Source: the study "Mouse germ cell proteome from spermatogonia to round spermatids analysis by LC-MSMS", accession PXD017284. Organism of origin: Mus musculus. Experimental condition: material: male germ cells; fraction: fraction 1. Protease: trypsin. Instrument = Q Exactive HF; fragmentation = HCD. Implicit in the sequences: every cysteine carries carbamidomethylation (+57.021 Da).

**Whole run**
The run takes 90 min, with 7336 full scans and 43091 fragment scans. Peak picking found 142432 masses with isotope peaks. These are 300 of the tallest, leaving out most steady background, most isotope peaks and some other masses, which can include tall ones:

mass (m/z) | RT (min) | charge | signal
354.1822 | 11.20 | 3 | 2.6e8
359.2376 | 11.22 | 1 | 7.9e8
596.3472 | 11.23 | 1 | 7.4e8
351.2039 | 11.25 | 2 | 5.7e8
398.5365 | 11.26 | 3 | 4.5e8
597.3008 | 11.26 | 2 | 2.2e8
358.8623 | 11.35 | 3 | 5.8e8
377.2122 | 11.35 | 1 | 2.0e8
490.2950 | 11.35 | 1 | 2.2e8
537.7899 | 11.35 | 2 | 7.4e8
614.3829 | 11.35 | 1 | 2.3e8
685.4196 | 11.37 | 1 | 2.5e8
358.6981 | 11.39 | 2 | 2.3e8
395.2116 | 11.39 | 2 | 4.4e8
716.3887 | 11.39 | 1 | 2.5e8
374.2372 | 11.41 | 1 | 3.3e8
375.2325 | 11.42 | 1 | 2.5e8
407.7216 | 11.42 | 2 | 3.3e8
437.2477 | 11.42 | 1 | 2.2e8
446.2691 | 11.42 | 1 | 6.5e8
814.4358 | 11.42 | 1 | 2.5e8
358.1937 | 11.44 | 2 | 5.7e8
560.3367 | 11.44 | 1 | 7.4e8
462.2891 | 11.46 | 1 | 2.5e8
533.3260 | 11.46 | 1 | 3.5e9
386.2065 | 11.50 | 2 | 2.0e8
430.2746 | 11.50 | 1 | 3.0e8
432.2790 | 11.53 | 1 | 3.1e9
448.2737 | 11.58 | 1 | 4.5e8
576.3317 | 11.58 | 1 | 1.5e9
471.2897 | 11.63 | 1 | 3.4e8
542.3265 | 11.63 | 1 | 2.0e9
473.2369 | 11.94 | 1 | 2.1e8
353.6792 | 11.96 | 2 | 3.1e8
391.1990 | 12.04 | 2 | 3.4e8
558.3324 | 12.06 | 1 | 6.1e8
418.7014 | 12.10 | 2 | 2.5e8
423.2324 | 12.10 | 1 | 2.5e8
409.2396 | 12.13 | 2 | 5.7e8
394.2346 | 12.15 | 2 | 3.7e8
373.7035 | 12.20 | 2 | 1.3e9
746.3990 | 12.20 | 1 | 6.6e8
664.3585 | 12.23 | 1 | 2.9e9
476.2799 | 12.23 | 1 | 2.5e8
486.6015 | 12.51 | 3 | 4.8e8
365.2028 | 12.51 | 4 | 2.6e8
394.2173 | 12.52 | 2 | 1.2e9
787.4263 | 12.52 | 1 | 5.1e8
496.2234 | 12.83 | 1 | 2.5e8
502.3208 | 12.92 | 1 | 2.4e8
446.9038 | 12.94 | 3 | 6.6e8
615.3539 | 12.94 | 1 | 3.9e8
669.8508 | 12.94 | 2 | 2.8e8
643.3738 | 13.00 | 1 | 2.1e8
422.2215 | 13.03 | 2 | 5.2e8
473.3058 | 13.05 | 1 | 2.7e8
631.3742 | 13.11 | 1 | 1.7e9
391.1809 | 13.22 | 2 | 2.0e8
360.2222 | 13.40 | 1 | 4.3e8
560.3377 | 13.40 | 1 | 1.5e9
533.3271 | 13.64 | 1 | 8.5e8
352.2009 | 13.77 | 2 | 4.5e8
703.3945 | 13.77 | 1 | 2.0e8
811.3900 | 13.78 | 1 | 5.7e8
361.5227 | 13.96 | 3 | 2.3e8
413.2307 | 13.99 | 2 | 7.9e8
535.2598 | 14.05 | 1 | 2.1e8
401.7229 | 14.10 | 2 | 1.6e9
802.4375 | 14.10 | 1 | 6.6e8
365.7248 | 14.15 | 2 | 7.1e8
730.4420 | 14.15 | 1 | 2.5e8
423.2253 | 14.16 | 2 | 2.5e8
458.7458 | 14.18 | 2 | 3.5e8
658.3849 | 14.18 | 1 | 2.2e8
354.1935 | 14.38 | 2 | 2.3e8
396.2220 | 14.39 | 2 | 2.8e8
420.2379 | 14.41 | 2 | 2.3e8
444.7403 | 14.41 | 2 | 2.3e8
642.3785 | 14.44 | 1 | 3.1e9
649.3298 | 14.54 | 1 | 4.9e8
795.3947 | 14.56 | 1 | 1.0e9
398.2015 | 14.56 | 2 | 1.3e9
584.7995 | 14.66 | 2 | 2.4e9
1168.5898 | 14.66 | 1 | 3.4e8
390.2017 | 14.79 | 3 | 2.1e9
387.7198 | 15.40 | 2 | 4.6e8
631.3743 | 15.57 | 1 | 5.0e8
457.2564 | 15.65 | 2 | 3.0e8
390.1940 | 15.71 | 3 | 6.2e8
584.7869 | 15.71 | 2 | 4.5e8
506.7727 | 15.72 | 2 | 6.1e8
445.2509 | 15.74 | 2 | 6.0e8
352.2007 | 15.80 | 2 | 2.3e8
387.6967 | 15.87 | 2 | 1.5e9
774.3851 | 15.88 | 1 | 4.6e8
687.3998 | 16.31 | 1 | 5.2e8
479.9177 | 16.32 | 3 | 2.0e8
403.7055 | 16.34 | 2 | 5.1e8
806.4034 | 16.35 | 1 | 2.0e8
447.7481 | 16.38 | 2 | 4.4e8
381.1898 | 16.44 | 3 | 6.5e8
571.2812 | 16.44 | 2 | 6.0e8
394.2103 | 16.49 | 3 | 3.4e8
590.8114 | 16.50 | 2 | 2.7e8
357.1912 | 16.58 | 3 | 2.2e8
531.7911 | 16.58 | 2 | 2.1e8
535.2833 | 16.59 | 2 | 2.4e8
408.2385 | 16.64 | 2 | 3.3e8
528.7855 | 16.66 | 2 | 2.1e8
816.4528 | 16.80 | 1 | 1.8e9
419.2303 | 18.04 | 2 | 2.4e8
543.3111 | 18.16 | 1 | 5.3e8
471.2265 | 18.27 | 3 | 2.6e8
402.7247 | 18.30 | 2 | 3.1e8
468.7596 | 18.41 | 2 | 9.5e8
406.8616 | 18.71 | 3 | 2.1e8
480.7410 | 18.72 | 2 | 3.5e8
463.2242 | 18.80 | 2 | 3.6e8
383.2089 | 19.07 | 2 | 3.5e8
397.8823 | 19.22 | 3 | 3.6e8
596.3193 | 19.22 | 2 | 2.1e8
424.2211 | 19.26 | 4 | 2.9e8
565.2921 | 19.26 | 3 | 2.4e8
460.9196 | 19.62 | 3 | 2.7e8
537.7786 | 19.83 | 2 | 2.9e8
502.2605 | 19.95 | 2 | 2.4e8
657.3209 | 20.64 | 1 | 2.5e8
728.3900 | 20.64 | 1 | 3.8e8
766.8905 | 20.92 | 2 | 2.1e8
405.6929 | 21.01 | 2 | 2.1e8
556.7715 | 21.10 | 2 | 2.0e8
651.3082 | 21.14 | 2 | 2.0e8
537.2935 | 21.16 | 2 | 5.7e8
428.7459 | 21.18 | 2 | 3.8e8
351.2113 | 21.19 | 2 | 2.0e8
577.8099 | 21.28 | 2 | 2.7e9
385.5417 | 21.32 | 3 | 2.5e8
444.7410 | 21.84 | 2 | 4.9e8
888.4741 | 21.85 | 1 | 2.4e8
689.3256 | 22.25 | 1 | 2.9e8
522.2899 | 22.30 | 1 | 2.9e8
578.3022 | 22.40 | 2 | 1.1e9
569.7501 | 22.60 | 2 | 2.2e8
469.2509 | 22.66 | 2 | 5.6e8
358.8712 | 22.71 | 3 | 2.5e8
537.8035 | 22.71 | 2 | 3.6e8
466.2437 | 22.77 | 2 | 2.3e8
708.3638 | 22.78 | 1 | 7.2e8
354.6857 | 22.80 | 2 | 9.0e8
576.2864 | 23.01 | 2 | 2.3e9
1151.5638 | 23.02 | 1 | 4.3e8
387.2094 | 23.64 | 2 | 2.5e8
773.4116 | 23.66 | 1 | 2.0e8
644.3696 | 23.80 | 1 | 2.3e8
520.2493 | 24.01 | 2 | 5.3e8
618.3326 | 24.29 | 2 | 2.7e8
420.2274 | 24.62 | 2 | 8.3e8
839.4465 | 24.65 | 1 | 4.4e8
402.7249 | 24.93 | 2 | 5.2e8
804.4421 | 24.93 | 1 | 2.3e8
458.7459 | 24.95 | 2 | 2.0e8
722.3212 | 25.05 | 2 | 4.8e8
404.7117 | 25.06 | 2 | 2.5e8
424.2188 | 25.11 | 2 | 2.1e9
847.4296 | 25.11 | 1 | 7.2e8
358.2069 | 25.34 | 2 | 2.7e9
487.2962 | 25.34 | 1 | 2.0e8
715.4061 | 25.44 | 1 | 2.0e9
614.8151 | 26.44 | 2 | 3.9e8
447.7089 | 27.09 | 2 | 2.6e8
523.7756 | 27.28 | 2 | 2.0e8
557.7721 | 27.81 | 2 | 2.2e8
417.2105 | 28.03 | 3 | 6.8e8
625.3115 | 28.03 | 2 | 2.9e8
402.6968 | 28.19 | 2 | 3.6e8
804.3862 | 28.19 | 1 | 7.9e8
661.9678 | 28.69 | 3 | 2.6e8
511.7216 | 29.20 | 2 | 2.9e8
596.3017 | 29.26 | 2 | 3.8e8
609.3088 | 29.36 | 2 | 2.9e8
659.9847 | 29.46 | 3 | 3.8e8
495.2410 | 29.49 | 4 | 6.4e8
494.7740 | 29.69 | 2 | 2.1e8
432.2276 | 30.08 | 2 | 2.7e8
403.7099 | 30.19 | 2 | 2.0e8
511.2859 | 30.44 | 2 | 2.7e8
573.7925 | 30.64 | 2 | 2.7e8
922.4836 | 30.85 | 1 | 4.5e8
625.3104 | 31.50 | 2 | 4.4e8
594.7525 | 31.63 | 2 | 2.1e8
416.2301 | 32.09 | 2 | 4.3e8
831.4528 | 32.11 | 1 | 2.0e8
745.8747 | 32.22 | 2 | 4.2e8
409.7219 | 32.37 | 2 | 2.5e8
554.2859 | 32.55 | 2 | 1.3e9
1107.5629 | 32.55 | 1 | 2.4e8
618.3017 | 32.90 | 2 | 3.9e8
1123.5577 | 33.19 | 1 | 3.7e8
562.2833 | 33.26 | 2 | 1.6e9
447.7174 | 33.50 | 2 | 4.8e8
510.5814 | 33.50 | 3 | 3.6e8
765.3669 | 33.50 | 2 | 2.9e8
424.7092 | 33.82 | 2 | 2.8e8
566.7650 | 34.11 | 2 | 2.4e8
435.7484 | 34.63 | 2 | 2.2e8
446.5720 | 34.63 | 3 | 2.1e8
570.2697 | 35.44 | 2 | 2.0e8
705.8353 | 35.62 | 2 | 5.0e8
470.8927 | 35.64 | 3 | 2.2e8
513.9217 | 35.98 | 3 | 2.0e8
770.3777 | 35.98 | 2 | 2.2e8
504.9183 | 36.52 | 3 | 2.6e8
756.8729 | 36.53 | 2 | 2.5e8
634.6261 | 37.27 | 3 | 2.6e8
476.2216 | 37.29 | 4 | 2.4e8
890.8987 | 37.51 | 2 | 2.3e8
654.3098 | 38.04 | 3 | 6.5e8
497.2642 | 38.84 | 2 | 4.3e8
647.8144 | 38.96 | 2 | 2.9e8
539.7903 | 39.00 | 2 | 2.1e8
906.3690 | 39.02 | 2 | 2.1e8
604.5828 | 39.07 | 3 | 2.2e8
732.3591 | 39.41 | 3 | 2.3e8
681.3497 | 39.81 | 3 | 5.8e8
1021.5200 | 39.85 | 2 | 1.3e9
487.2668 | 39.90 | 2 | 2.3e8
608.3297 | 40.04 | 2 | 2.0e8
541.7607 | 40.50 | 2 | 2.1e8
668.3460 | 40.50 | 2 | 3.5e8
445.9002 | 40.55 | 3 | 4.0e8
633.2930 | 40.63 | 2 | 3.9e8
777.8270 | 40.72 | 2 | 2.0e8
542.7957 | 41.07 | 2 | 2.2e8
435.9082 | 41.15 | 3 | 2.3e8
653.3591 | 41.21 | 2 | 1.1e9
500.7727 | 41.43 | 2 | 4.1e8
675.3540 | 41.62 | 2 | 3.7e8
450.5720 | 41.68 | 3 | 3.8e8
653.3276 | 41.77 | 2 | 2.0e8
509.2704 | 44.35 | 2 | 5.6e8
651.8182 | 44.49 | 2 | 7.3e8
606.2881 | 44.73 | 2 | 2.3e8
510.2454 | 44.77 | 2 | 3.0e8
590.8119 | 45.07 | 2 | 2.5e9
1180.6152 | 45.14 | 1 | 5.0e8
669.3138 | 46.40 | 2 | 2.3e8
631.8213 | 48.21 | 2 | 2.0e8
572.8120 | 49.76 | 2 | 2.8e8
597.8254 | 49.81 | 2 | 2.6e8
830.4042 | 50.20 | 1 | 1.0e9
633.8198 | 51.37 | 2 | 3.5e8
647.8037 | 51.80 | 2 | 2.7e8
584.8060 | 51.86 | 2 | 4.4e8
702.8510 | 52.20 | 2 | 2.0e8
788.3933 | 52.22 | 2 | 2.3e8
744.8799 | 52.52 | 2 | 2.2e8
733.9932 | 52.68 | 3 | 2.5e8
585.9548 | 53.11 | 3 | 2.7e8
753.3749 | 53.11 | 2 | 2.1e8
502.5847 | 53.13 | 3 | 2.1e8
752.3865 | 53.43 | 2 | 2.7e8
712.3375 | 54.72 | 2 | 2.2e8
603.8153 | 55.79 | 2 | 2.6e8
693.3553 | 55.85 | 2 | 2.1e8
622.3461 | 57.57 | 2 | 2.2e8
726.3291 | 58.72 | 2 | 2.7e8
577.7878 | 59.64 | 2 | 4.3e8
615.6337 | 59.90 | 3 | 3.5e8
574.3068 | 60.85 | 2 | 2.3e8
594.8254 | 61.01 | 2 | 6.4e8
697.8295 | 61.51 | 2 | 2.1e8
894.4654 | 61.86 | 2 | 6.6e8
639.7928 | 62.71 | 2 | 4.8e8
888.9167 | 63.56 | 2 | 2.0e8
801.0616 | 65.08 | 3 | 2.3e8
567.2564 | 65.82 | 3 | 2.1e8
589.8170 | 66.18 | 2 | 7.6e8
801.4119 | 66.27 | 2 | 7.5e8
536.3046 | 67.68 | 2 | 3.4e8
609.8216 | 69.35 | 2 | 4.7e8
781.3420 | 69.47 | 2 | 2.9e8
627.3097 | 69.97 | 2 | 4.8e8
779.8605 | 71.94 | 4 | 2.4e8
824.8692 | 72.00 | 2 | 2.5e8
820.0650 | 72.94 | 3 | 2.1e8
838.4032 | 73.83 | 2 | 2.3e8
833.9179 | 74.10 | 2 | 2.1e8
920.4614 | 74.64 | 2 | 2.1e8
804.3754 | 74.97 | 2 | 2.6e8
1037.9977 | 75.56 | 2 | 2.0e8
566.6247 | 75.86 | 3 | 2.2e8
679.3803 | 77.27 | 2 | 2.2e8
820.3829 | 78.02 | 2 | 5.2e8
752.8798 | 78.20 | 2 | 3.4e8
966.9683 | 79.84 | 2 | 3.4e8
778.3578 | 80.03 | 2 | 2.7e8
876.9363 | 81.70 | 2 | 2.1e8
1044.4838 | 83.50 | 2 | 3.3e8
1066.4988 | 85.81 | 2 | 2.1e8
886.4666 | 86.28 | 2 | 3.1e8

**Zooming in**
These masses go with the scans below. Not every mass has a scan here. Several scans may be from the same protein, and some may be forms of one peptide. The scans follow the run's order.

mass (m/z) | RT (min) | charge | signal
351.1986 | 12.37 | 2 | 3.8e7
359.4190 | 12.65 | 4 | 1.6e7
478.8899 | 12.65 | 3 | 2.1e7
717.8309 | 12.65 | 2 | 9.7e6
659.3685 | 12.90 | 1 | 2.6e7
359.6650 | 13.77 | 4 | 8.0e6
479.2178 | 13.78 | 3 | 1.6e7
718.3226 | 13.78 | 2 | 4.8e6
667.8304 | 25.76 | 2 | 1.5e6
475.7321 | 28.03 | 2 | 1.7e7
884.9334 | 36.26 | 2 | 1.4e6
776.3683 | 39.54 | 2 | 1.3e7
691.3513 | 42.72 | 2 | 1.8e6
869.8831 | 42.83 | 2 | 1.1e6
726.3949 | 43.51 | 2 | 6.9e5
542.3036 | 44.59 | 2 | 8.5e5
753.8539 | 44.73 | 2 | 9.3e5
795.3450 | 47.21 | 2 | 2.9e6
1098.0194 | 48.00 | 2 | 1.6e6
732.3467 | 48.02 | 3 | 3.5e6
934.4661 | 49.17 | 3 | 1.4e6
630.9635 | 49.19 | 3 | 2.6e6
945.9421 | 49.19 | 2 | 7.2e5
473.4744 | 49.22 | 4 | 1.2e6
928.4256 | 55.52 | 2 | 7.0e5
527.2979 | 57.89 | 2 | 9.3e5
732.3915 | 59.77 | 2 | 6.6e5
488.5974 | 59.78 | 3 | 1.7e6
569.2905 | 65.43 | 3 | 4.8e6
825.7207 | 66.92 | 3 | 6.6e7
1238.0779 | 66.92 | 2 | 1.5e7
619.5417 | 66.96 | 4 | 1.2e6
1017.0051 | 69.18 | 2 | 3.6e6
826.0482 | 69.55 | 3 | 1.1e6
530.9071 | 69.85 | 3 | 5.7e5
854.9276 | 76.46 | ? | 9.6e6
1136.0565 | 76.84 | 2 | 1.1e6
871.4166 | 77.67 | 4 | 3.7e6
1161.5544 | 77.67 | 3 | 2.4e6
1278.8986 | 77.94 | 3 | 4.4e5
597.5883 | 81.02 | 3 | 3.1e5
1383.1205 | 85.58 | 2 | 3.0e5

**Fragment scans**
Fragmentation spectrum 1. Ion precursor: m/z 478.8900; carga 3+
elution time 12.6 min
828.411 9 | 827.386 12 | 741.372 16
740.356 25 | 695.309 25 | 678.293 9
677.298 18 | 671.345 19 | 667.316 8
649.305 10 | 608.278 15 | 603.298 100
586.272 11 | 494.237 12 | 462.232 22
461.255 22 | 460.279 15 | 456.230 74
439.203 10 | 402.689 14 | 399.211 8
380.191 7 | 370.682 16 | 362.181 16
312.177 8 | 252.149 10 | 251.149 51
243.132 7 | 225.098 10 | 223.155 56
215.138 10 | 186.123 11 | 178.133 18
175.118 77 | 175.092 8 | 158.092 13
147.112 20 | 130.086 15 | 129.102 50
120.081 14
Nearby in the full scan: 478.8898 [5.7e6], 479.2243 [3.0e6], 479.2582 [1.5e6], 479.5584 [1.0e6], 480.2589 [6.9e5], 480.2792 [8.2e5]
Top candidate: HLENNSHFGSHR, probability 0.99
From: ATP-dependent RNA helicase A (Dhx9, O70133)
Peak labels: immonium F = 120.08, y1-NH3 = 158.09, y1 = 175.12, internal LE-CO = 215.14, a2 = 223.16, internal SH = 225.10, internal LE = 243.13, b2 = 251.15, y2 = 312.18, b3-H2O = 362.18, y6 2+ = 370.68, b3 = 380.19, y3 = 399.21, y4-NH3 = 439.20, y4 = 456.23, b4 = 494.24, y5-NH3 = 586.27, y5 = 603.30, b5 = 608.28, y11 2+ = 649.31, a6 = 667.32, b6-H2O = 677.30, b6 = 695.31, y6 = 740.36, y7 = 827.39

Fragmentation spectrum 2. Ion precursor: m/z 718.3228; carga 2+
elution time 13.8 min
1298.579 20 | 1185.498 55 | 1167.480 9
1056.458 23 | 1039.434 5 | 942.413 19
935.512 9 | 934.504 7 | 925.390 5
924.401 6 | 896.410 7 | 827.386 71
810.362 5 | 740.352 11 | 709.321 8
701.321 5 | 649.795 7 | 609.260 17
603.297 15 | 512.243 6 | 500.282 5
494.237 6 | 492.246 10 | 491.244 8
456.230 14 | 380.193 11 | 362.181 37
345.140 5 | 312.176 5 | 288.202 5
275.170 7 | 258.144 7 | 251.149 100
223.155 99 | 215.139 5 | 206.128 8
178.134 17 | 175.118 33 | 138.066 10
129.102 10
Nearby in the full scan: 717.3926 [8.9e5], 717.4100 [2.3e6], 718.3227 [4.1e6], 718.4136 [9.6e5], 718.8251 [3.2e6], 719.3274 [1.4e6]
Relative to scan 1, the neutral mass is about 0.98 Da heavier. Recurring here: scan 1's b3, b4, y1, y2, y4, y5, y6 and y7. Moved by the same mass, divided by the ion's charge: scan 1's b5 to 609.26, y11 2+ to 649.80.
Top candidate: HLENN[Deamidated]SHFGSHR, probability 0.99
From: ATP-dependent RNA helicase A (Dhx9, O70133)
Peak labels: y1 = 175.12, a2 = 223.16, b2 = 251.15, y2 = 312.18, b3-H2O = 362.18, b3 = 380.19, y4 = 456.23, b4 = 494.24, y5 = 603.30, b5 = 609.26, y11 2+ = 649.80, prec-H2O 2+ = 709.32, y6 = 740.35, y7-NH3 = 810.36, y7 = 827.39, y8-H2O = 924.40, y8-NH3 = 925.39, y8 = 942.41, y9-NH3 = 1039.43, y9 = 1056.46, y10-H2O = 1167.48, y10 = 1185.50, y11 = 1298.58

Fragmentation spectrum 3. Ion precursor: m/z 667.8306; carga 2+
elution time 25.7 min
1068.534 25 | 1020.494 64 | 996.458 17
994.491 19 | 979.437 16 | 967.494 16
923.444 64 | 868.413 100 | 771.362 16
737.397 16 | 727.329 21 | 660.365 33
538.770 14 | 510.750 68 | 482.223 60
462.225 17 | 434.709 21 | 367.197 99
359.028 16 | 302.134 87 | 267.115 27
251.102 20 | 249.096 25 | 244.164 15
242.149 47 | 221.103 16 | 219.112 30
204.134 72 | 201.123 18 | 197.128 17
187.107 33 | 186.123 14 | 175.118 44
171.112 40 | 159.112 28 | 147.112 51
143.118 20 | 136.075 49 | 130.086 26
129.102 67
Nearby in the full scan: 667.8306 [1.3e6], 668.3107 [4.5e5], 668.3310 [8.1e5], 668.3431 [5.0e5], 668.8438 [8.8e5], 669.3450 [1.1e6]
Top candidate: LSNPPVENSSYK, probability 0.99
From: MORC family CW-type zinc finger protein 3 (Morc3, F7BJB9)
Peak labels: y1-H2O = 129.10, y1-NH3 = 130.09, immonium Y = 136.08, y1 = 147.11, b2 = 201.12, y8 2+ = 462.23, y9 2+ = 510.75, y6 = 727.33, y8 = 923.44, y9 = 1020.49

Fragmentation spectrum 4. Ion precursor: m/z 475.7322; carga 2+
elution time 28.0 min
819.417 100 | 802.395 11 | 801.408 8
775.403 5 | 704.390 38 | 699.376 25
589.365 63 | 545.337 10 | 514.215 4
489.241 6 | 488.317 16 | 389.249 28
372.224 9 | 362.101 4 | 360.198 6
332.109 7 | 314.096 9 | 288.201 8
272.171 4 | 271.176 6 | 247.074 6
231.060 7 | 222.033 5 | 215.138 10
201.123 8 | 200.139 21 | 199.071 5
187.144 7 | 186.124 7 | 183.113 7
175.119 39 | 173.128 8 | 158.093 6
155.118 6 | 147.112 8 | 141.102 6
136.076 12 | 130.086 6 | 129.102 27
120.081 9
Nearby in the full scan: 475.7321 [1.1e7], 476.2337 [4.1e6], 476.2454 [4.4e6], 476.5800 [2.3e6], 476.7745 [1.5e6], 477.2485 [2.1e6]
Top candidate: MDDKASVGK, probability 0.75; alternatively MDESSILR, probability 0.05
From: Rab GTPase-activating protein 1 (Rabgap1, A2AWA9), if the peptide is right
Peak labels, taking the likeliest candidate: y1-H2O = 129.10, y1-NH3 = 130.09, y1 = 147.11, y2-H2O = 186.12, internal KA = 200.14, internal DD = 231.06, b2 = 247.07, b3 = 362.10, y4-H2O = 372.22, y6 = 589.37, y7 = 704.39, y8-H2O = 801.41, y8-NH3 = 802.40, y8 = 819.42

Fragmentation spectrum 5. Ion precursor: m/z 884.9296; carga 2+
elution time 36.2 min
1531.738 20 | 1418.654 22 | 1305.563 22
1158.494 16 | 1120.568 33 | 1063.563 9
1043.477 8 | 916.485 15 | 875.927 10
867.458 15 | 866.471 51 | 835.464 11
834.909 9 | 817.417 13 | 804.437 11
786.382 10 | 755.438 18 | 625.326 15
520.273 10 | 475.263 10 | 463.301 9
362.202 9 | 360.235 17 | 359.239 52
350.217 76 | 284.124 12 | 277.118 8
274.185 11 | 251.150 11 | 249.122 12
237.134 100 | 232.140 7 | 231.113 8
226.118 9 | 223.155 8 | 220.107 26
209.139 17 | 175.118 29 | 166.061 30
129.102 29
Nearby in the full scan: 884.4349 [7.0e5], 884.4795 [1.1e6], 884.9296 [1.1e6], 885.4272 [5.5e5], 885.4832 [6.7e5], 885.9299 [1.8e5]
Top candidate: EFEDKGFVQVDDGRK, probability 0.90
From: Arginine--tRNA ligase, cytoplasmic (Rars1, Q9D0I9)
Peak labels: y1-H2O = 129.10, a2 = 249.12, b2 = 277.12, y3 = 360.24, y4 = 475.26, y7 = 817.42, prec-H2O 2+ = 875.93, y8 = 916.49, y9 = 1063.56, y10 = 1120.57
Probable co-eluting peptide: VHLLFDQEHESASQK/2 at m/z 884.44, with b2 = 237.13, b3 = 350.22, y3 = 362.20, b4 = 463.30, y5 = 520.27, y9 = 1043.48, y10 = 1158.49, y11 = 1305.56, y12 = 1418.65, y13 = 1531.74

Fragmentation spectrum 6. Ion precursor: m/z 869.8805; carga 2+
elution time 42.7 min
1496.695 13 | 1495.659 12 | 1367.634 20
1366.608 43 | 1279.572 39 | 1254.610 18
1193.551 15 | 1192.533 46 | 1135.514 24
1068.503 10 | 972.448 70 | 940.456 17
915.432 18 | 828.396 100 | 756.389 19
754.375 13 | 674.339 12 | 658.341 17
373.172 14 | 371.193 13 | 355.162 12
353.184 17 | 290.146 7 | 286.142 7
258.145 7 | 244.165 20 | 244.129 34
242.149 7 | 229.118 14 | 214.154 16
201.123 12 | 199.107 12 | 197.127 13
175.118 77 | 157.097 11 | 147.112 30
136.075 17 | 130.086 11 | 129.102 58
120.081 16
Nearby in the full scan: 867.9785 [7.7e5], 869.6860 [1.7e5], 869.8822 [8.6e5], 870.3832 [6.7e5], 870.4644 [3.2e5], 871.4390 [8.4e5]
Top candidate: SGVESSGYGSPGPTWDR, probability 0.99
From: ATP-dependent RNA helicase A (Dhx9, O70133)
Peak labels: internal GV-CO = 129.10, immonium Y = 136.08, internal GV = 157.10, y1 = 175.12, internal PT = 199.11, internal VE-CO = 201.12, internal VE = 229.12, b3 = 244.13, internal GVE = 286.14, y2 = 290.15, internal PGPT = 353.18, b4-H2O = 355.16, b4 = 373.17, y5 = 674.34, y7 = 828.40, y8 = 915.43, y9 = 972.45, y10 = 1135.51, y11 = 1192.53, y12 = 1279.57, y13 = 1366.61, y14 = 1495.66

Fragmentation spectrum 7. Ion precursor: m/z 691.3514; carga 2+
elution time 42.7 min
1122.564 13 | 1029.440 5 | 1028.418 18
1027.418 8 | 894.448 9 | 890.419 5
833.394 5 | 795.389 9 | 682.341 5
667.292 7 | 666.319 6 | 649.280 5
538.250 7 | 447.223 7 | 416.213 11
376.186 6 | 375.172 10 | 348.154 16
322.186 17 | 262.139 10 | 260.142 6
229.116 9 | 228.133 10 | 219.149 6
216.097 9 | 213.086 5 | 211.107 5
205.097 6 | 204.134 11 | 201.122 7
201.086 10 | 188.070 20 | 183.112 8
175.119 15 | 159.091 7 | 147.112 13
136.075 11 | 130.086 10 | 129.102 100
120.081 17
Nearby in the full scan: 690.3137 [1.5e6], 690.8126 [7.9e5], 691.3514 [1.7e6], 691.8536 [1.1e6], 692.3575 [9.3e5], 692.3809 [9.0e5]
Top candidate: MKDIVKEFEDK, probability 0.99
From: Arginine--tRNA ligase, cytoplasmic (Rars1, Q9D0I9)
Peak labels: immonium F = 120.08, y1-H2O = 129.10, y1-NH3 = 130.09, y1 = 147.11, b2 = 260.14, y2 = 262.14, b3 = 375.17, y4 = 538.25, y5-H2O = 649.28, y5 = 667.29, y6 = 795.39, y7 = 894.45, y9 = 1122.56

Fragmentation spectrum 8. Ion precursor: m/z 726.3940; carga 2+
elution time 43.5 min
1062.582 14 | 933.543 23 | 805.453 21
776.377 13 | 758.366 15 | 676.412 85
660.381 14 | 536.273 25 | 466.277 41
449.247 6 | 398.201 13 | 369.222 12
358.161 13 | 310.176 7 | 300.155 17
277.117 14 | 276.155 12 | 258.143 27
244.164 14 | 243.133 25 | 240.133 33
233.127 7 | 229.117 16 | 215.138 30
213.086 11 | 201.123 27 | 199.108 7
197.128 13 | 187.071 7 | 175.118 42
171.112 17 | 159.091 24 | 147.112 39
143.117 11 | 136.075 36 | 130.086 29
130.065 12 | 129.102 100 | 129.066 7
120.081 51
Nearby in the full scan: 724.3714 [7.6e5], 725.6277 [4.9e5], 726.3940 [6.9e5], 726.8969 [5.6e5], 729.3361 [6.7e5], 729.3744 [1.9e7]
Top candidate: ELFEKEPLPPPR, probability 0.99
From: Pre-mRNA-splicing factor ISY1 homolog (Isy1, Q69ZQ2)
Peak labels: immonium F = 120.08, y1 = 175.12, a2 = 215.14, internal EK-H2O = 240.13, b2 = 243.13, internal EK = 258.14, internal FE = 277.12, y3 = 369.22, y4-NH3 = 449.25, y4 = 466.28, y6 = 676.41, b6-H2O = 758.37, b6 = 776.38, y7 = 805.45, y8 = 933.54, y9 = 1062.58

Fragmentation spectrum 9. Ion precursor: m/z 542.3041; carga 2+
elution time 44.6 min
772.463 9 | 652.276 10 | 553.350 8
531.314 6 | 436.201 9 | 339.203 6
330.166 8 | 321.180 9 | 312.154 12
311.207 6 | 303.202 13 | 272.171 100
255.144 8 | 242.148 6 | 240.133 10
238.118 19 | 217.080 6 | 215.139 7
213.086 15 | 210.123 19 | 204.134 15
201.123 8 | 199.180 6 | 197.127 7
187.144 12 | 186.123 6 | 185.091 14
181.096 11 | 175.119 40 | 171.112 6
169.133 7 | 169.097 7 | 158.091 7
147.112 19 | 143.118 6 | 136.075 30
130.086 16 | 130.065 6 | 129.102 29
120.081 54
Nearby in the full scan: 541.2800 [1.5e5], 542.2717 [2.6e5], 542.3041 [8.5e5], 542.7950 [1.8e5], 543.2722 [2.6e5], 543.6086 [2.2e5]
Top candidate: DPVLQVEVGK, probability 0.99
From: Protein PTHB1 (Bbs9, Q811G0)
Peak labels: y1-H2O = 129.10, y1-NH3 = 130.09, y1 = 147.11, a2 = 185.09, y2-H2O = 186.12, y2 = 204.13, b2 = 213.09, y3 = 303.20, b3 = 312.15, y6-H2O 2+ = 321.18, y5 = 531.31

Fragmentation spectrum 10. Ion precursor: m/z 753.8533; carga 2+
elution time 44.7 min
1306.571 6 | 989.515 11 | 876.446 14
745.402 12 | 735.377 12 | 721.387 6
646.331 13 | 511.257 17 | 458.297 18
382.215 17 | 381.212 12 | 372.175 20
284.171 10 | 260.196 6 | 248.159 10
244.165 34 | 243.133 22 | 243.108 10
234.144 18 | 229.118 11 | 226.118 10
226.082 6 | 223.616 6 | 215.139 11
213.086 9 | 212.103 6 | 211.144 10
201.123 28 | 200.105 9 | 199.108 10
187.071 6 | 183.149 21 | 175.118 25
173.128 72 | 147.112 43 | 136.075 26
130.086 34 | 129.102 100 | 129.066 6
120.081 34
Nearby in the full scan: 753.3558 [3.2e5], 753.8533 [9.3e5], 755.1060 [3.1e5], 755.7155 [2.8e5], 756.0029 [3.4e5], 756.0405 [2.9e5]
Top candidate: SLDDSTELFTNHK, probability 0.90
From: Protein PTHB1 (Bbs9, Q811G0)
Peak labels: immonium F = 120.08, y1-H2O = 129.10, y1-NH3 = 130.09, y1 = 147.11, a2 = 173.13, b2 = 201.12, y2 = 284.17, y5 = 646.33

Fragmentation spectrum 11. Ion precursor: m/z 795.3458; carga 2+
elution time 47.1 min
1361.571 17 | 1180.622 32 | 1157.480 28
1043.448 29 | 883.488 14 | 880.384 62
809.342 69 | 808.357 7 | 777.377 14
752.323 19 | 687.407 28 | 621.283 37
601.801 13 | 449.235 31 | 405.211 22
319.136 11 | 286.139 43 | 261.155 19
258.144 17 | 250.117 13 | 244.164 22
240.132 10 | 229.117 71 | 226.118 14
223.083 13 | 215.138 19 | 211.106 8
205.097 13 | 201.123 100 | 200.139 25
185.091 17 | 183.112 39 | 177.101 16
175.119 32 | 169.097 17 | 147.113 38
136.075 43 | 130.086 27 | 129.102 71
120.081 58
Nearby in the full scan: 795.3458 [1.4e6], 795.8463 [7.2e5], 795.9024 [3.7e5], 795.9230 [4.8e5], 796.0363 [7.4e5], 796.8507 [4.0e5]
Top candidate: VEGFNYAGMGN[Deamidated]STNK, probability 0.95
From: ATP-dependent RNA helicase A (Dhx9, O70133)
Peak labels: immonium F = 120.08, y1-H2O = 129.10, y1-NH3 = 130.09, immonium Y = 136.08, y1 = 147.11, internal GF-CO = 177.10, a2 = 201.12, internal GF = 205.10, b2-H2O = 211.11, b2 = 229.12, a3 = 258.14, y2 = 261.16, b3 = 286.14, y4 = 449.24, y6 = 621.28, y7 = 752.32, y8 = 809.34, y9 = 880.38, y10 = 1043.45, y11 = 1157.48, y13 = 1361.57

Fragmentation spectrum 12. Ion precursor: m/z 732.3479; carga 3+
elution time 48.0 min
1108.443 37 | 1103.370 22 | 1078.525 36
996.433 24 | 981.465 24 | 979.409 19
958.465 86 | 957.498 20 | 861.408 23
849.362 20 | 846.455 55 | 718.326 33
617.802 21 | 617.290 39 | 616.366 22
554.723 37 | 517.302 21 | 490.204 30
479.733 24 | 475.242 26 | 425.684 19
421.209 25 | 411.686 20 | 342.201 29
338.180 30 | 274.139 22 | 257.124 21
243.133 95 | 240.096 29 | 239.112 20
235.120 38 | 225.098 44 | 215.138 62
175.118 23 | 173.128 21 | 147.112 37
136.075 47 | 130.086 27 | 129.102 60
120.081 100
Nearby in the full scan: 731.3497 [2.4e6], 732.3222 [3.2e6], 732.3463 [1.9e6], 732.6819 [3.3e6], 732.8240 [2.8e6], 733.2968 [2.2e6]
Top candidate: SHIHSQCEELQTEVEQLK, probability 0.99
From: MORC family CW-type zinc finger protein 3 (Morc3, F7BJB9)
Peak labels: y1-H2O = 129.10, y1-NH3 = 130.09, y1 = 147.11, b2 = 225.10, b3 = 338.18, b7 2+ = 425.68, b4 = 475.24, b8 2+ = 490.20, y4 = 517.30, b9 2+ = 554.72, y5 = 616.37, y7 = 846.46, y8-NH3 = 957.50, b8 = 979.41, b9 = 1108.44

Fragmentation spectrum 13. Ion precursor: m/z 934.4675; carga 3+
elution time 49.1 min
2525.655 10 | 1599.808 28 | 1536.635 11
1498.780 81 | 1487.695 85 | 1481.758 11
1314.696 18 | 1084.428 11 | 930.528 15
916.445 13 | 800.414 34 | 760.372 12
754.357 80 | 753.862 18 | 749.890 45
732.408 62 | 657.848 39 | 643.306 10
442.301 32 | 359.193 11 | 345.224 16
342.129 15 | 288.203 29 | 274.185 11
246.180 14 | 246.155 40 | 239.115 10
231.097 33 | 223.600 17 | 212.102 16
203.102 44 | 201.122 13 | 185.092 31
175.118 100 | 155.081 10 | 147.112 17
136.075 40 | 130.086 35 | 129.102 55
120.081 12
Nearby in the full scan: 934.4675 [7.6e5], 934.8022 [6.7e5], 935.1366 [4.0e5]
Top candidate: TEEGAASVSSLAVTPSPATDSSDKAPVVK, probability 0.90
From: Putative monooxygenase p33MONOX (P33monox, Q9DBN4)
Peak labels: y1-H2O = 129.10, y1-NH3 = 130.09, y1 = 147.11, internal PS = 185.09, internal SL = 201.12, a2 = 203.10, b2 = 231.10, y2 = 246.18, b3-H2O = 342.13, internal SSLA = 359.19, y4 = 442.30, y13 2+ = 657.85, y15 2+ = 749.89, y16 2+ = 800.41, y9 = 930.53, y13 = 1314.70, y15-NH3 = 1481.76, b16 = 1487.70, y15 = 1498.78, y16 = 1599.81

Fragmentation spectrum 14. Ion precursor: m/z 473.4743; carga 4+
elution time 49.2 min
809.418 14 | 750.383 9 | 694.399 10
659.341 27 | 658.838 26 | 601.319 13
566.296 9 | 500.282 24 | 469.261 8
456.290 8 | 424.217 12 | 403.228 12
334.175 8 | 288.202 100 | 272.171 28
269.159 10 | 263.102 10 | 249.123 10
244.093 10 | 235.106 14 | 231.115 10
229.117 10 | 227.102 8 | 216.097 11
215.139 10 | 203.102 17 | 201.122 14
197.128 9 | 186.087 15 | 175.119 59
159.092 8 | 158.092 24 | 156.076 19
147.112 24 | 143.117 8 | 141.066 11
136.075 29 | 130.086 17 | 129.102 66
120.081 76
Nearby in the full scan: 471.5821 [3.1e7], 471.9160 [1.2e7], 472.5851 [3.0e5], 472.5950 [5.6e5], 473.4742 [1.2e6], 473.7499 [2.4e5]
Top candidate: NATEFDFEKDKYDIR, probability 0.99
From: MORC family CW-type zinc finger protein 3 (Morc3, F7BJB9)
Peak labels: immonium F = 120.08, immonium Y = 136.08, a2 = 158.09, y1 = 175.12, b2 = 186.09, internal DI-CO = 201.12, internal DI = 229.12, internal FD-CO = 235.11, internal FD = 263.10, y2 = 288.20, y3 = 403.23, y7 2+ = 469.26, y4 = 566.30, y5 = 694.40, y6 = 809.42

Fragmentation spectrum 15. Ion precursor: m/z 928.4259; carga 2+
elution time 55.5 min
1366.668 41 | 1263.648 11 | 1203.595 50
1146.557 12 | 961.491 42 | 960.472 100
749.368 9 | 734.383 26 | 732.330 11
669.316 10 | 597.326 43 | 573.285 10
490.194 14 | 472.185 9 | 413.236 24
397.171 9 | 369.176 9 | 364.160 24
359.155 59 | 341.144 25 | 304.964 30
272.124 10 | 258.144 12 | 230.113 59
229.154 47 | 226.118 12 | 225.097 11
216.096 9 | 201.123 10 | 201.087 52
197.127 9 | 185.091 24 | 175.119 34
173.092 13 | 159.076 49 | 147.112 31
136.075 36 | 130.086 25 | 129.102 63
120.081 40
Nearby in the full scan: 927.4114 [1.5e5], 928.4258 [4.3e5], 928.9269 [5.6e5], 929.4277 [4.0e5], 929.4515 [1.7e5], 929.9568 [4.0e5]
Top candidate: SAAEMYGSVPEHPSPSPL, probability 0.99
From: Heterogeneous nuclear ribonucleoproteins C1/C2 (Hnrnpc, Q9Z204)
Peak labels: immonium Y = 136.08, b2 = 159.08, internal AE-CO = 173.09, internal PS = 185.09, internal VP = 197.13, internal AE = 201.09, y2 = 229.15, b3 = 230.11, internal AAE = 272.12, b4-H2O = 341.14, b4 = 359.16, internal PEH = 364.16, internal PSPS = 369.18, y4 = 413.24, b5-H2O = 472.19, b5 = 490.19, y6 = 597.33, y7 = 734.38, y14 2+ = 749.37, y9 = 960.47, y11 = 1146.56, y12 = 1203.60, y13 = 1366.67

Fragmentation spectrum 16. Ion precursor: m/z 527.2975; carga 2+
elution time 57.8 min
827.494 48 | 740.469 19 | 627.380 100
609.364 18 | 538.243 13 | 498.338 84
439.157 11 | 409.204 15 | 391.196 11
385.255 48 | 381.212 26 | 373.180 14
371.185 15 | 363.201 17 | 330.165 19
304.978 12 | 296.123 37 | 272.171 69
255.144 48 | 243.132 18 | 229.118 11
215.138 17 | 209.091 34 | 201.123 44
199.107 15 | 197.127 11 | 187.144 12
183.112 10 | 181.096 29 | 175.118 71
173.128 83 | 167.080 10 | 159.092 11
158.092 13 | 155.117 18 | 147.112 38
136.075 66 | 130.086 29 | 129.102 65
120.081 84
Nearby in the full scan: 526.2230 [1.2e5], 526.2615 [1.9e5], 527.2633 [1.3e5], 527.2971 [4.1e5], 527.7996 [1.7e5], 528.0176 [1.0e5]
Top candidate: EPSLEILPR, probability 0.99
From: Histone deacetylase (Hdac5, B7ZDF5)
Peak labels: y1-NH3 = 158.09, internal SL-CO = 173.13, y1 = 175.12, internal SL-H2O = 183.11, a2 = 199.11, internal SL = 201.12, b2-H2O = 209.09, internal LE-CO = 215.14, internal LE = 243.13, y2-NH3 = 255.14, y2 = 272.17, b3-H2O = 296.12, internal SLE = 330.17, y3 = 385.26, b4-H2O = 409.20, y4 = 498.34, b5-H2O = 538.24, y5-H2O = 609.36, y5 = 627.38, y6 = 740.47, y7 = 827.49

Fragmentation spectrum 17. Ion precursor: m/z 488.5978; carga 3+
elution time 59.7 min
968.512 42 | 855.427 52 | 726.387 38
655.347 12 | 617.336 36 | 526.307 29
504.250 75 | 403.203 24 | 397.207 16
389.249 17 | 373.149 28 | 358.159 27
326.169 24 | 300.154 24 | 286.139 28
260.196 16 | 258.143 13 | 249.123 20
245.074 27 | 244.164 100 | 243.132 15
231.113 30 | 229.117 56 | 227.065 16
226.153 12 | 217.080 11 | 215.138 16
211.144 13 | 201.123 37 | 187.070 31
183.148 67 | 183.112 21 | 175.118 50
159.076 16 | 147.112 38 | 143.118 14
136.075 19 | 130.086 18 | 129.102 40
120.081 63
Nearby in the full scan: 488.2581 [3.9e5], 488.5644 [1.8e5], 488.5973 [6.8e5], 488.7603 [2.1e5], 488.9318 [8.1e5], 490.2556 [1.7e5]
Top candidate: PLDAVIEAEHTLR, probability 0.99
From: a variant or close relative of ATP-dependent RNA helicase A (Dhx9, O70133)
Peak labels: y1 = 175.12, a2 = 183.15, b2 = 211.14, internal DAV = 286.14, internal LDA = 300.15, b3 = 326.17, y3 = 389.25, b4 = 397.21, y4 = 526.31, y5 = 655.35, y6 = 726.39, y7 = 855.43, y8 = 968.51

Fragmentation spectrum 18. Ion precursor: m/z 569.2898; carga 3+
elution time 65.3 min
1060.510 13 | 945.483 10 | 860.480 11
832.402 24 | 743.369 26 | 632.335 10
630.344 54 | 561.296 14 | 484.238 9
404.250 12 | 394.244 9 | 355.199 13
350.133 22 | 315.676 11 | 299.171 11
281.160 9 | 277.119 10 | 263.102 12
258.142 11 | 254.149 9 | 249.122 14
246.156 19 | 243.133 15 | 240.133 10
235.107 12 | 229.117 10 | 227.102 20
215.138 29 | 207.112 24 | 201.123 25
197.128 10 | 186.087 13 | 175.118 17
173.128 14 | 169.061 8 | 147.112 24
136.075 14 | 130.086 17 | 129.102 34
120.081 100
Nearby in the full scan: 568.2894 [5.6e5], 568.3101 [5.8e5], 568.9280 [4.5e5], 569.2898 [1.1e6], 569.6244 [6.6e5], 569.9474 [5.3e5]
Top candidate: QGILSFDLSDPEKEK, probability 0.99
From: Trafficking protein particle complex subunit 11 (Trappc11, B2RXC1)
Peak labels: immonium F = 120.08, y1-H2O = 129.10, y1-NH3 = 130.09, y1 = 147.11, b2-NH3 = 169.06, internal LS-CO = 173.13, b2 = 186.09, internal LS = 201.12, internal SF-CO = 207.11, internal PE = 227.10, internal DL = 229.12, internal SF = 235.11, y2-H2O = 258.14, internal FD = 263.10, b3-H2O = 281.16, b3 = 299.17, y5 2+ = 315.68, internal SFD = 350.13, internal PEK = 355.20, b4-H2O = 394.24, y3 = 404.25, internal PEKE = 484.24, y5 = 630.34, b7-H2O = 743.37, y7 = 832.40, y8 = 945.48, y9 = 1060.51

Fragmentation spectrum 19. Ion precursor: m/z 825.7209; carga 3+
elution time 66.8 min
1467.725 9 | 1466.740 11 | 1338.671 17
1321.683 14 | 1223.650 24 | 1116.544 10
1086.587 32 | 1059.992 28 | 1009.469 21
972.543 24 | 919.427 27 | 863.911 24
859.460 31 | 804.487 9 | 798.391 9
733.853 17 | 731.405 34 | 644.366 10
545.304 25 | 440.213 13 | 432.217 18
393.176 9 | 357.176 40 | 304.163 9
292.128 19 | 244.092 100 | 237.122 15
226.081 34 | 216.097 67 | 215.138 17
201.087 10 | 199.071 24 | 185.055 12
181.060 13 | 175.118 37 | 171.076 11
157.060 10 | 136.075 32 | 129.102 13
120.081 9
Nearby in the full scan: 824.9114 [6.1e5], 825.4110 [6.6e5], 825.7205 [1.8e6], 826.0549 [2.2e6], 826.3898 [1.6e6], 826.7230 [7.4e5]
Top candidate: NELTYQMEQDHNLQSVLQER, probability 0.99
From: ATP-dependent RNA helicase A (Dhx9, O70133)
Peak labels: immonium Y = 136.08, y1 = 175.12, internal LT = 215.14, a2 = 216.10, b2-H2O = 226.08, b2 = 244.09, internal YQ = 292.13, y2 = 304.16, b3 = 357.18, internal TYQ = 393.18, y3 = 432.22, b4-H2O = 440.21, y4 = 545.30, y5 = 644.37, y6 = 731.41, y13 2+ = 798.39, y7 = 859.46, y14 2+ = 863.91, y15-NH3 2+ = 919.43, y8 = 972.54, y16 2+ = 1009.47, y17 2+ = 1059.99, y9 = 1086.59, y18 2+ = 1116.54, y10 = 1223.65, y11 = 1338.67, y12 = 1466.74

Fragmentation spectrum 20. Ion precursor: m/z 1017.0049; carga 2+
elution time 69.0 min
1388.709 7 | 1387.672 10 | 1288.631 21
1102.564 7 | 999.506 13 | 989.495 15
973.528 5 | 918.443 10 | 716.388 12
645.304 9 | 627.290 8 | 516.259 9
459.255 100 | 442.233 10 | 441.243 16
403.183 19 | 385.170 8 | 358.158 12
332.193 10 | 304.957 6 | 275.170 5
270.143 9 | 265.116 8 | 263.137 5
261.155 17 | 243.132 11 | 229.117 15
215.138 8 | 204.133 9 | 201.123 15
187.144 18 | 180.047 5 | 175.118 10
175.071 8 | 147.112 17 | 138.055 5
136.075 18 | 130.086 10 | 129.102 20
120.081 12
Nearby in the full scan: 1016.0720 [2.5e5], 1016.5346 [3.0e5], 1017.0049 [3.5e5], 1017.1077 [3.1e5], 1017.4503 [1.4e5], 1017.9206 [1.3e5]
Top candidate: no reliable match

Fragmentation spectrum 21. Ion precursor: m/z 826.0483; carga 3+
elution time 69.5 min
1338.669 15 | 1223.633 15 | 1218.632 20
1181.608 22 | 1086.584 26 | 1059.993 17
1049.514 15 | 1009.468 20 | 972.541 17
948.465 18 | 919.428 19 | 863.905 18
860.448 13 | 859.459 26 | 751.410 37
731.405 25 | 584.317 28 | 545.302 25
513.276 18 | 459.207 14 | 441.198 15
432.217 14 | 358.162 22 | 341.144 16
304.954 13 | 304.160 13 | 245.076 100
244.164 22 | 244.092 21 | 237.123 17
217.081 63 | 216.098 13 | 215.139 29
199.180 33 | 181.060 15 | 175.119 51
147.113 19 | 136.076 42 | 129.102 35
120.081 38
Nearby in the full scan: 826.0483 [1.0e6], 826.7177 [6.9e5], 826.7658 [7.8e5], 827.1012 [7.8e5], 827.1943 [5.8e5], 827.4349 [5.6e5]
Compared with scan 19, this peptide measures about 0.98 Da heavier. Shared peaks include scan 19's y7, y8, y9, y10, y11, y14 2+, y16 2+ and y17 2+. Moved by the same mass: that scan's b2 to 245.08, b3 to 358.16.
Top candidate: N[Deamidated]ELTYQMEQDHNLQSVLQER, probability 0.95
From: ATP-dependent RNA helicase A (Dhx9, O70133)
Peak labels: immonium Y = 136.08, y1 = 175.12, internal LT = 215.14, internal QS = 216.10, a2 = 217.08, internal QD = 244.09, b2 = 245.08, y2 = 304.16, b3 = 358.16, y3 = 432.22, b4-H2O = 441.20, b4 = 459.21, y4 = 545.30, y6 = 731.41, y7 = 859.46, y14 2+ = 863.91, y15-NH3 2+ = 919.43, y8 = 972.54, y16 2+ = 1009.47, y17 2+ = 1059.99, y9 = 1086.58, y10 = 1223.63, y11 = 1338.67

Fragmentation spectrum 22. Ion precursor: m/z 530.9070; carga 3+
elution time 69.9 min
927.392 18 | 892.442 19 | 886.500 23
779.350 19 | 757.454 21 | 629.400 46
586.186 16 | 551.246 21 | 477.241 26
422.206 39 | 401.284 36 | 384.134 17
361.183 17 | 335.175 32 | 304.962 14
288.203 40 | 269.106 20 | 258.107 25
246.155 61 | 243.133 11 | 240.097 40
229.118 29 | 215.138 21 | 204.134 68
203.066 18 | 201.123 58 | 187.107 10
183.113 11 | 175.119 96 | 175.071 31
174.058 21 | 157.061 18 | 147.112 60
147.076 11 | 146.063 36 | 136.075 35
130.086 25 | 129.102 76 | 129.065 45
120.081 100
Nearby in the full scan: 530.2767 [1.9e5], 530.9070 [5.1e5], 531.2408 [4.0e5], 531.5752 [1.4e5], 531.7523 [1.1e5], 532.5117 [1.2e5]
Top candidate: N[Deamidated]SDMHLLDLESMGK, probability 0.98
From: Rab GTPase-activating protein 1 (Rabgap1, A2AWA9)
Peak labels: y1-H2O = 129.10, y1-NH3 = 130.09, y1 = 147.11, a2 = 175.07, y2-NH3 = 187.11, b2 = 203.07, y2 = 204.13, y3 = 335.18, internal DMH = 384.13, y4 = 422.21, y5 = 551.25, b5 = 586.19, y7 = 779.35, y8 = 892.44, b8 = 927.39

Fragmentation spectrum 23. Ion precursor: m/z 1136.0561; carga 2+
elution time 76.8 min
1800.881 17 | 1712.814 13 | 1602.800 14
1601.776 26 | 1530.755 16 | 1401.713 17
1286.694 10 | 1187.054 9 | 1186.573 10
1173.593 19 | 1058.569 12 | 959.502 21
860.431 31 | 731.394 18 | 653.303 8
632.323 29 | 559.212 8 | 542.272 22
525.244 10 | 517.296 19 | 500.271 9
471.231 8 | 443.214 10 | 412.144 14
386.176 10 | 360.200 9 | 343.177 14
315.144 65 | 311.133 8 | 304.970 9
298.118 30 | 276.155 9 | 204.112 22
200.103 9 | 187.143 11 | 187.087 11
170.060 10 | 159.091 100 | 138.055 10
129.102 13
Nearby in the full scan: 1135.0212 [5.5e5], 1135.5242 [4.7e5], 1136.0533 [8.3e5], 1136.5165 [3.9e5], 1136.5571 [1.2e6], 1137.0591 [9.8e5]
Top candidate: GVWQAQAEDLDVVEVDQLEK, probability 0.99
From: Centromere protein X (Cenpx, Q8C4X1)
Peak labels: a2 = 129.10, immonium W = 159.09, internal QA = 200.10, y2 = 276.16, internal WQ = 315.14, b3 = 343.18, internal DLDV = 443.21, b4 = 471.23, y4-NH3 = 500.27, y4 = 517.30, b5-NH3 = 525.24, b5 = 542.27, y5 = 632.32, b6-NH3 = 653.30, y6 = 731.39, y7 = 860.43, y8 = 959.50, y9 = 1058.57, y10 = 1173.59, y11 = 1286.69, y12 = 1401.71, y13 = 1530.76, y14 = 1601.78, y15-NH3 = 1712.81, y16 = 1800.88

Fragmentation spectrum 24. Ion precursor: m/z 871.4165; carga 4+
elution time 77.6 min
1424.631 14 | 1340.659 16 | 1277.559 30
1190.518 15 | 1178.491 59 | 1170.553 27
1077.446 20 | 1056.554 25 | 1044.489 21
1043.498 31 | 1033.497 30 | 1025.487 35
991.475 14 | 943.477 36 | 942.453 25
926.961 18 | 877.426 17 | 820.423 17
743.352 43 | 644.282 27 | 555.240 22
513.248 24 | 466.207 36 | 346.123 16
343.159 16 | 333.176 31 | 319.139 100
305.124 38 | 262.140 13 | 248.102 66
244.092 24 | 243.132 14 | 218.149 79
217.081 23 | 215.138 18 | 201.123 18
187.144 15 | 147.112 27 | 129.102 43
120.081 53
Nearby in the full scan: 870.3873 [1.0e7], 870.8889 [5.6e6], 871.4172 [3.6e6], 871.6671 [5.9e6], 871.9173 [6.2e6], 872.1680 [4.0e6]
Top candidate: KEEQEVQATLESEEVDLNAGLHGNWTLEN[Deamidated]AK, probability 0.90
From: ATP-dependent RNA helicase A (Dhx9, O70133)
Peak labels: y1-H2O = 129.10, y1 = 147.11, y2-NH3 = 201.12, y2 = 218.15, y3 = 333.18, internal DLN = 343.16, internal ESE = 346.12, b9-H2O 2+ = 513.25, b5 = 644.28, b6 = 743.35, y16 2+ = 877.43, y17 2+ = 926.96, b8 = 942.45, y18 2+ = 991.48, b9-H2O = 1025.49, y9 = 1033.50, b9 = 1043.50, y10 = 1170.55, y12 = 1340.66

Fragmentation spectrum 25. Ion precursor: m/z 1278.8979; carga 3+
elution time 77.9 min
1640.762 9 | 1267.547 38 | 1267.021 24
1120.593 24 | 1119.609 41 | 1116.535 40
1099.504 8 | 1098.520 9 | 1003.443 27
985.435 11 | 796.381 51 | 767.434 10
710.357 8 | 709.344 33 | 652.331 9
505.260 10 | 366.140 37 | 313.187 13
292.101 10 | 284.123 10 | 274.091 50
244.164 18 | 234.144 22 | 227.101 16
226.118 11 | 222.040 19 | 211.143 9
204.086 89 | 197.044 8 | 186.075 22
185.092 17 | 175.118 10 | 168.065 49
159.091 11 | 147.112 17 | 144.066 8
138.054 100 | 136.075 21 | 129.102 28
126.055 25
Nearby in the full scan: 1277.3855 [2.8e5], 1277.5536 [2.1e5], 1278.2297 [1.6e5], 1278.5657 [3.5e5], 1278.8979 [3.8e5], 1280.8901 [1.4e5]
Top candidate: LPQSGSQSSMIPSPPEDDEEEDNDEPLLSGFGDVSK via the M+2 peak, probability 0.90
From: Rab GTPase-activating protein 1 (Rabgap1, A2AWA9)
Peak labels: y1-H2O = 129.10, y1 = 147.11, b2 = 211.14, y2 = 234.14, y5 = 505.26, y6 = 652.33, y7 = 709.34, y8 = 796.38, b10-H2O = 985.44, b10 = 1003.44, b11-H2O = 1098.52, b11-NH3 = 1099.50, b11 = 1116.54, y11 = 1119.61, y23 2+ = 1267.02

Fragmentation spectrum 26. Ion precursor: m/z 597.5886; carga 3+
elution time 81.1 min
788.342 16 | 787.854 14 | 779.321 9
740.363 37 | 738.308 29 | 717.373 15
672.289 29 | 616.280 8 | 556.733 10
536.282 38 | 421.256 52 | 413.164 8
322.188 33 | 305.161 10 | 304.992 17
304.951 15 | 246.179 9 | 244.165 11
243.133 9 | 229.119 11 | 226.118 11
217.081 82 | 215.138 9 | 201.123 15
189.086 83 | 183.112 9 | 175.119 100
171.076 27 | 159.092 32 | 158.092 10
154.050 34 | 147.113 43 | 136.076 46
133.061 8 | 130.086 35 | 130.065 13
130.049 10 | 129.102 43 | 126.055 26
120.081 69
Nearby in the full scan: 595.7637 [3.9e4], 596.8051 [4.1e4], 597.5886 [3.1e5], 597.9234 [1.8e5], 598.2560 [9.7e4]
Top candidate: SEVDEMAVQLDDVFR and a calcium ion in place of two protons (+37.947 Da), position not fixed by the fragments, probability 0.90
From: MORC family CW-type zinc finger protein 3 (Morc3, F7BJB9)
Peak labels: immonium F = 120.08, y1-NH3 = 158.09, y1 = 175.12, a2 = 189.09, internal EV-CO = 201.12, b2 = 217.08, internal EV = 229.12, y2-NH3 = 305.16, y2 = 322.19, b4-H2O = 413.16, y3 = 421.26, y4 = 536.28, y10 2+ = 616.28, y11-NH3 2+ = 672.29, y12 2+ = 738.31, y13-NH3 2+ = 779.32, y13 2+ = 787.85

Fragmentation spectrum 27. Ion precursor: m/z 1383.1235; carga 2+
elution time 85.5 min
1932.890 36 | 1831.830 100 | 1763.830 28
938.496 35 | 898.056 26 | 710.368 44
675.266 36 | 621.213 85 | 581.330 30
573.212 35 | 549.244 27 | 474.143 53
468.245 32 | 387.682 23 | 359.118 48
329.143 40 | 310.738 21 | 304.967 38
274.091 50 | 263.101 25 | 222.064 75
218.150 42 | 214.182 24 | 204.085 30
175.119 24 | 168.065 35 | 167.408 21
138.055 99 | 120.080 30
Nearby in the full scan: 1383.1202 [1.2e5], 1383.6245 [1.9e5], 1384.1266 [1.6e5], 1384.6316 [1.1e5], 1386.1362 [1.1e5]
Top candidate: no confident match

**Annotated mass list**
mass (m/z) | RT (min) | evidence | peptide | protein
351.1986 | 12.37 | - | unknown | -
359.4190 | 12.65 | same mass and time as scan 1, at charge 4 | HLENNSHFGSHR | Dhx9
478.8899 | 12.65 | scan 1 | HLENNSHFGSHR | Dhx9
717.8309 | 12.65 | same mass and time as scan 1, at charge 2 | HLENNSHFGSHR | Dhx9
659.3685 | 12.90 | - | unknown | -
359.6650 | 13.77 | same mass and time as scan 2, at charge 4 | HLENN[Deamidated]SHFGSHR | Dhx9
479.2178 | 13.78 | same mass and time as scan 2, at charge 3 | HLENN[Deamidated]SHFGSHR | Dhx9
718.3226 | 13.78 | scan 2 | HLENN[Deamidated]SHFGSHR | Dhx9
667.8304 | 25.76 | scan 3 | LSNPPVENSSYK | Morc3
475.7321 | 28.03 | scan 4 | MDDKASVGK (uncertain) | Rabgap1, if the peptide is right
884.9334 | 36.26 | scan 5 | EFEDKGFVQVDDGRK | Rars1
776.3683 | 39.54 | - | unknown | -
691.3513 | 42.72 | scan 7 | MKDIVKEFEDK | Rars1
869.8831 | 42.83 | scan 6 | SGVESSGYGSPGPTWDR | Dhx9
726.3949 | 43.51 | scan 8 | ELFEKEPLPPPR | Isy1
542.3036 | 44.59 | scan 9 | DPVLQVEVGK | Bbs9
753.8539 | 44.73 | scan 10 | SLDDSTELFTNHK | Bbs9
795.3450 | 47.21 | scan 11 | VEGFNYAGMGN[Deamidated]STNK | Dhx9
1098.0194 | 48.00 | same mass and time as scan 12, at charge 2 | SHIHSQCEELQTEVEQLK | Morc3
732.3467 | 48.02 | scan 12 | SHIHSQCEELQTEVEQLK | Morc3
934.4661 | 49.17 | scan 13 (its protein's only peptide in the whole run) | TEEGAASVSSLAVTPSPATDSSDKAPVVK | P33monox (rests on one peptide)
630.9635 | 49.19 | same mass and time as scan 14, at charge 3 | NATEFDFEKDKYDIR | Morc3
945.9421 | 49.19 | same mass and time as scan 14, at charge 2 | NATEFDFEKDKYDIR | Morc3
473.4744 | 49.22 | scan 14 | NATEFDFEKDKYDIR | Morc3
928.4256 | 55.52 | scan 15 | SAAEMYGSVPEHPSPSPL | Hnrnpc
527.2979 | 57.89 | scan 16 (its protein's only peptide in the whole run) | EPSLEILPR | Hdac5 (rests on one peptide)
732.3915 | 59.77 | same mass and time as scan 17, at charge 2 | PLDAVIEAEHTLR | a variant or close relative of Dhx9
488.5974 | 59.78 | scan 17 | PLDAVIEAEHTLR | a variant or close relative of Dhx9
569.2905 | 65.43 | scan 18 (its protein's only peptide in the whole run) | QGILSFDLSDPEKEK | Trappc11 (rests on one peptide)
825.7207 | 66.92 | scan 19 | NELTYQMEQDHNLQSVLQER | Dhx9
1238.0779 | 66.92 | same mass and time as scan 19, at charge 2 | NELTYQMEQDHNLQSVLQER | Dhx9
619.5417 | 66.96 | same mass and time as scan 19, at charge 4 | NELTYQMEQDHNLQSVLQER | Dhx9
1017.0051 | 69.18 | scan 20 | unknown | -
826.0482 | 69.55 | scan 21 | N[Deamidated]ELTYQMEQDHNLQSVLQER | Dhx9
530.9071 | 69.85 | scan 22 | N[Deamidated]SDMHLLDLESMGK | Rabgap1
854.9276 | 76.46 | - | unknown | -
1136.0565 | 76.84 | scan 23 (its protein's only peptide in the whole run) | GVWQAQAEDLDVVEVDQLEK | Cenpx (rests on one peptide)
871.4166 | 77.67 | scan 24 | KEEQEVQATLESEEVDLNAGLHGNWTLEN[Deamidated]AK | Dhx9
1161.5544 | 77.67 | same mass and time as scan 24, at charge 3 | KEEQEVQATLESEEVDLNAGLHGNWTLEN[Deamidated]AK | Dhx9
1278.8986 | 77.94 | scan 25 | LPQSGSQSSMIPSPPEDDEEEDNDEPLLSGFGDVSK via the M+2 peak | Rabgap1
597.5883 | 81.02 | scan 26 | SEVDEMAVQLDDVFR and a calcium ion in place of two protons (+37.947 Da), position not fixed by the fragments | Morc3
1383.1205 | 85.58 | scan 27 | unknown | -

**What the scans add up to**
- Scans 1, 2, 6, 11, 17, 19, 21 and 24: 6 peptides of ATP-dependent RNA helicase A (Dhx9, O70133) or of its close relatives.
- Scans 3, 12, 14 and 26: 4 peptides of MORC family CW-type zinc finger protein 3 (Morc3, F7BJB9). These scans cover residues 206-220, 562-573, 810-824 and 848-865 of its 942 residues.
- Scans 5 and 7: 2 peptides of Arginine--tRNA ligase, cytoplasmic (Rars1, Q9D0I9). These scans cover residues 342-362 of its 660 residues.
- Scans 9 and 10: 2 peptides of Protein PTHB1 (Bbs9, Q811G0). These scans cover residues 76-85 and 854-866 of its 885 residues.
- Scans 22 and 25: 2 peptides of Rab GTPase-activating protein 1 (Rabgap1, A2AWA9). These scans cover residues 354-367 and 491-526 of its 1064 residues. Scan 4 may belong here too.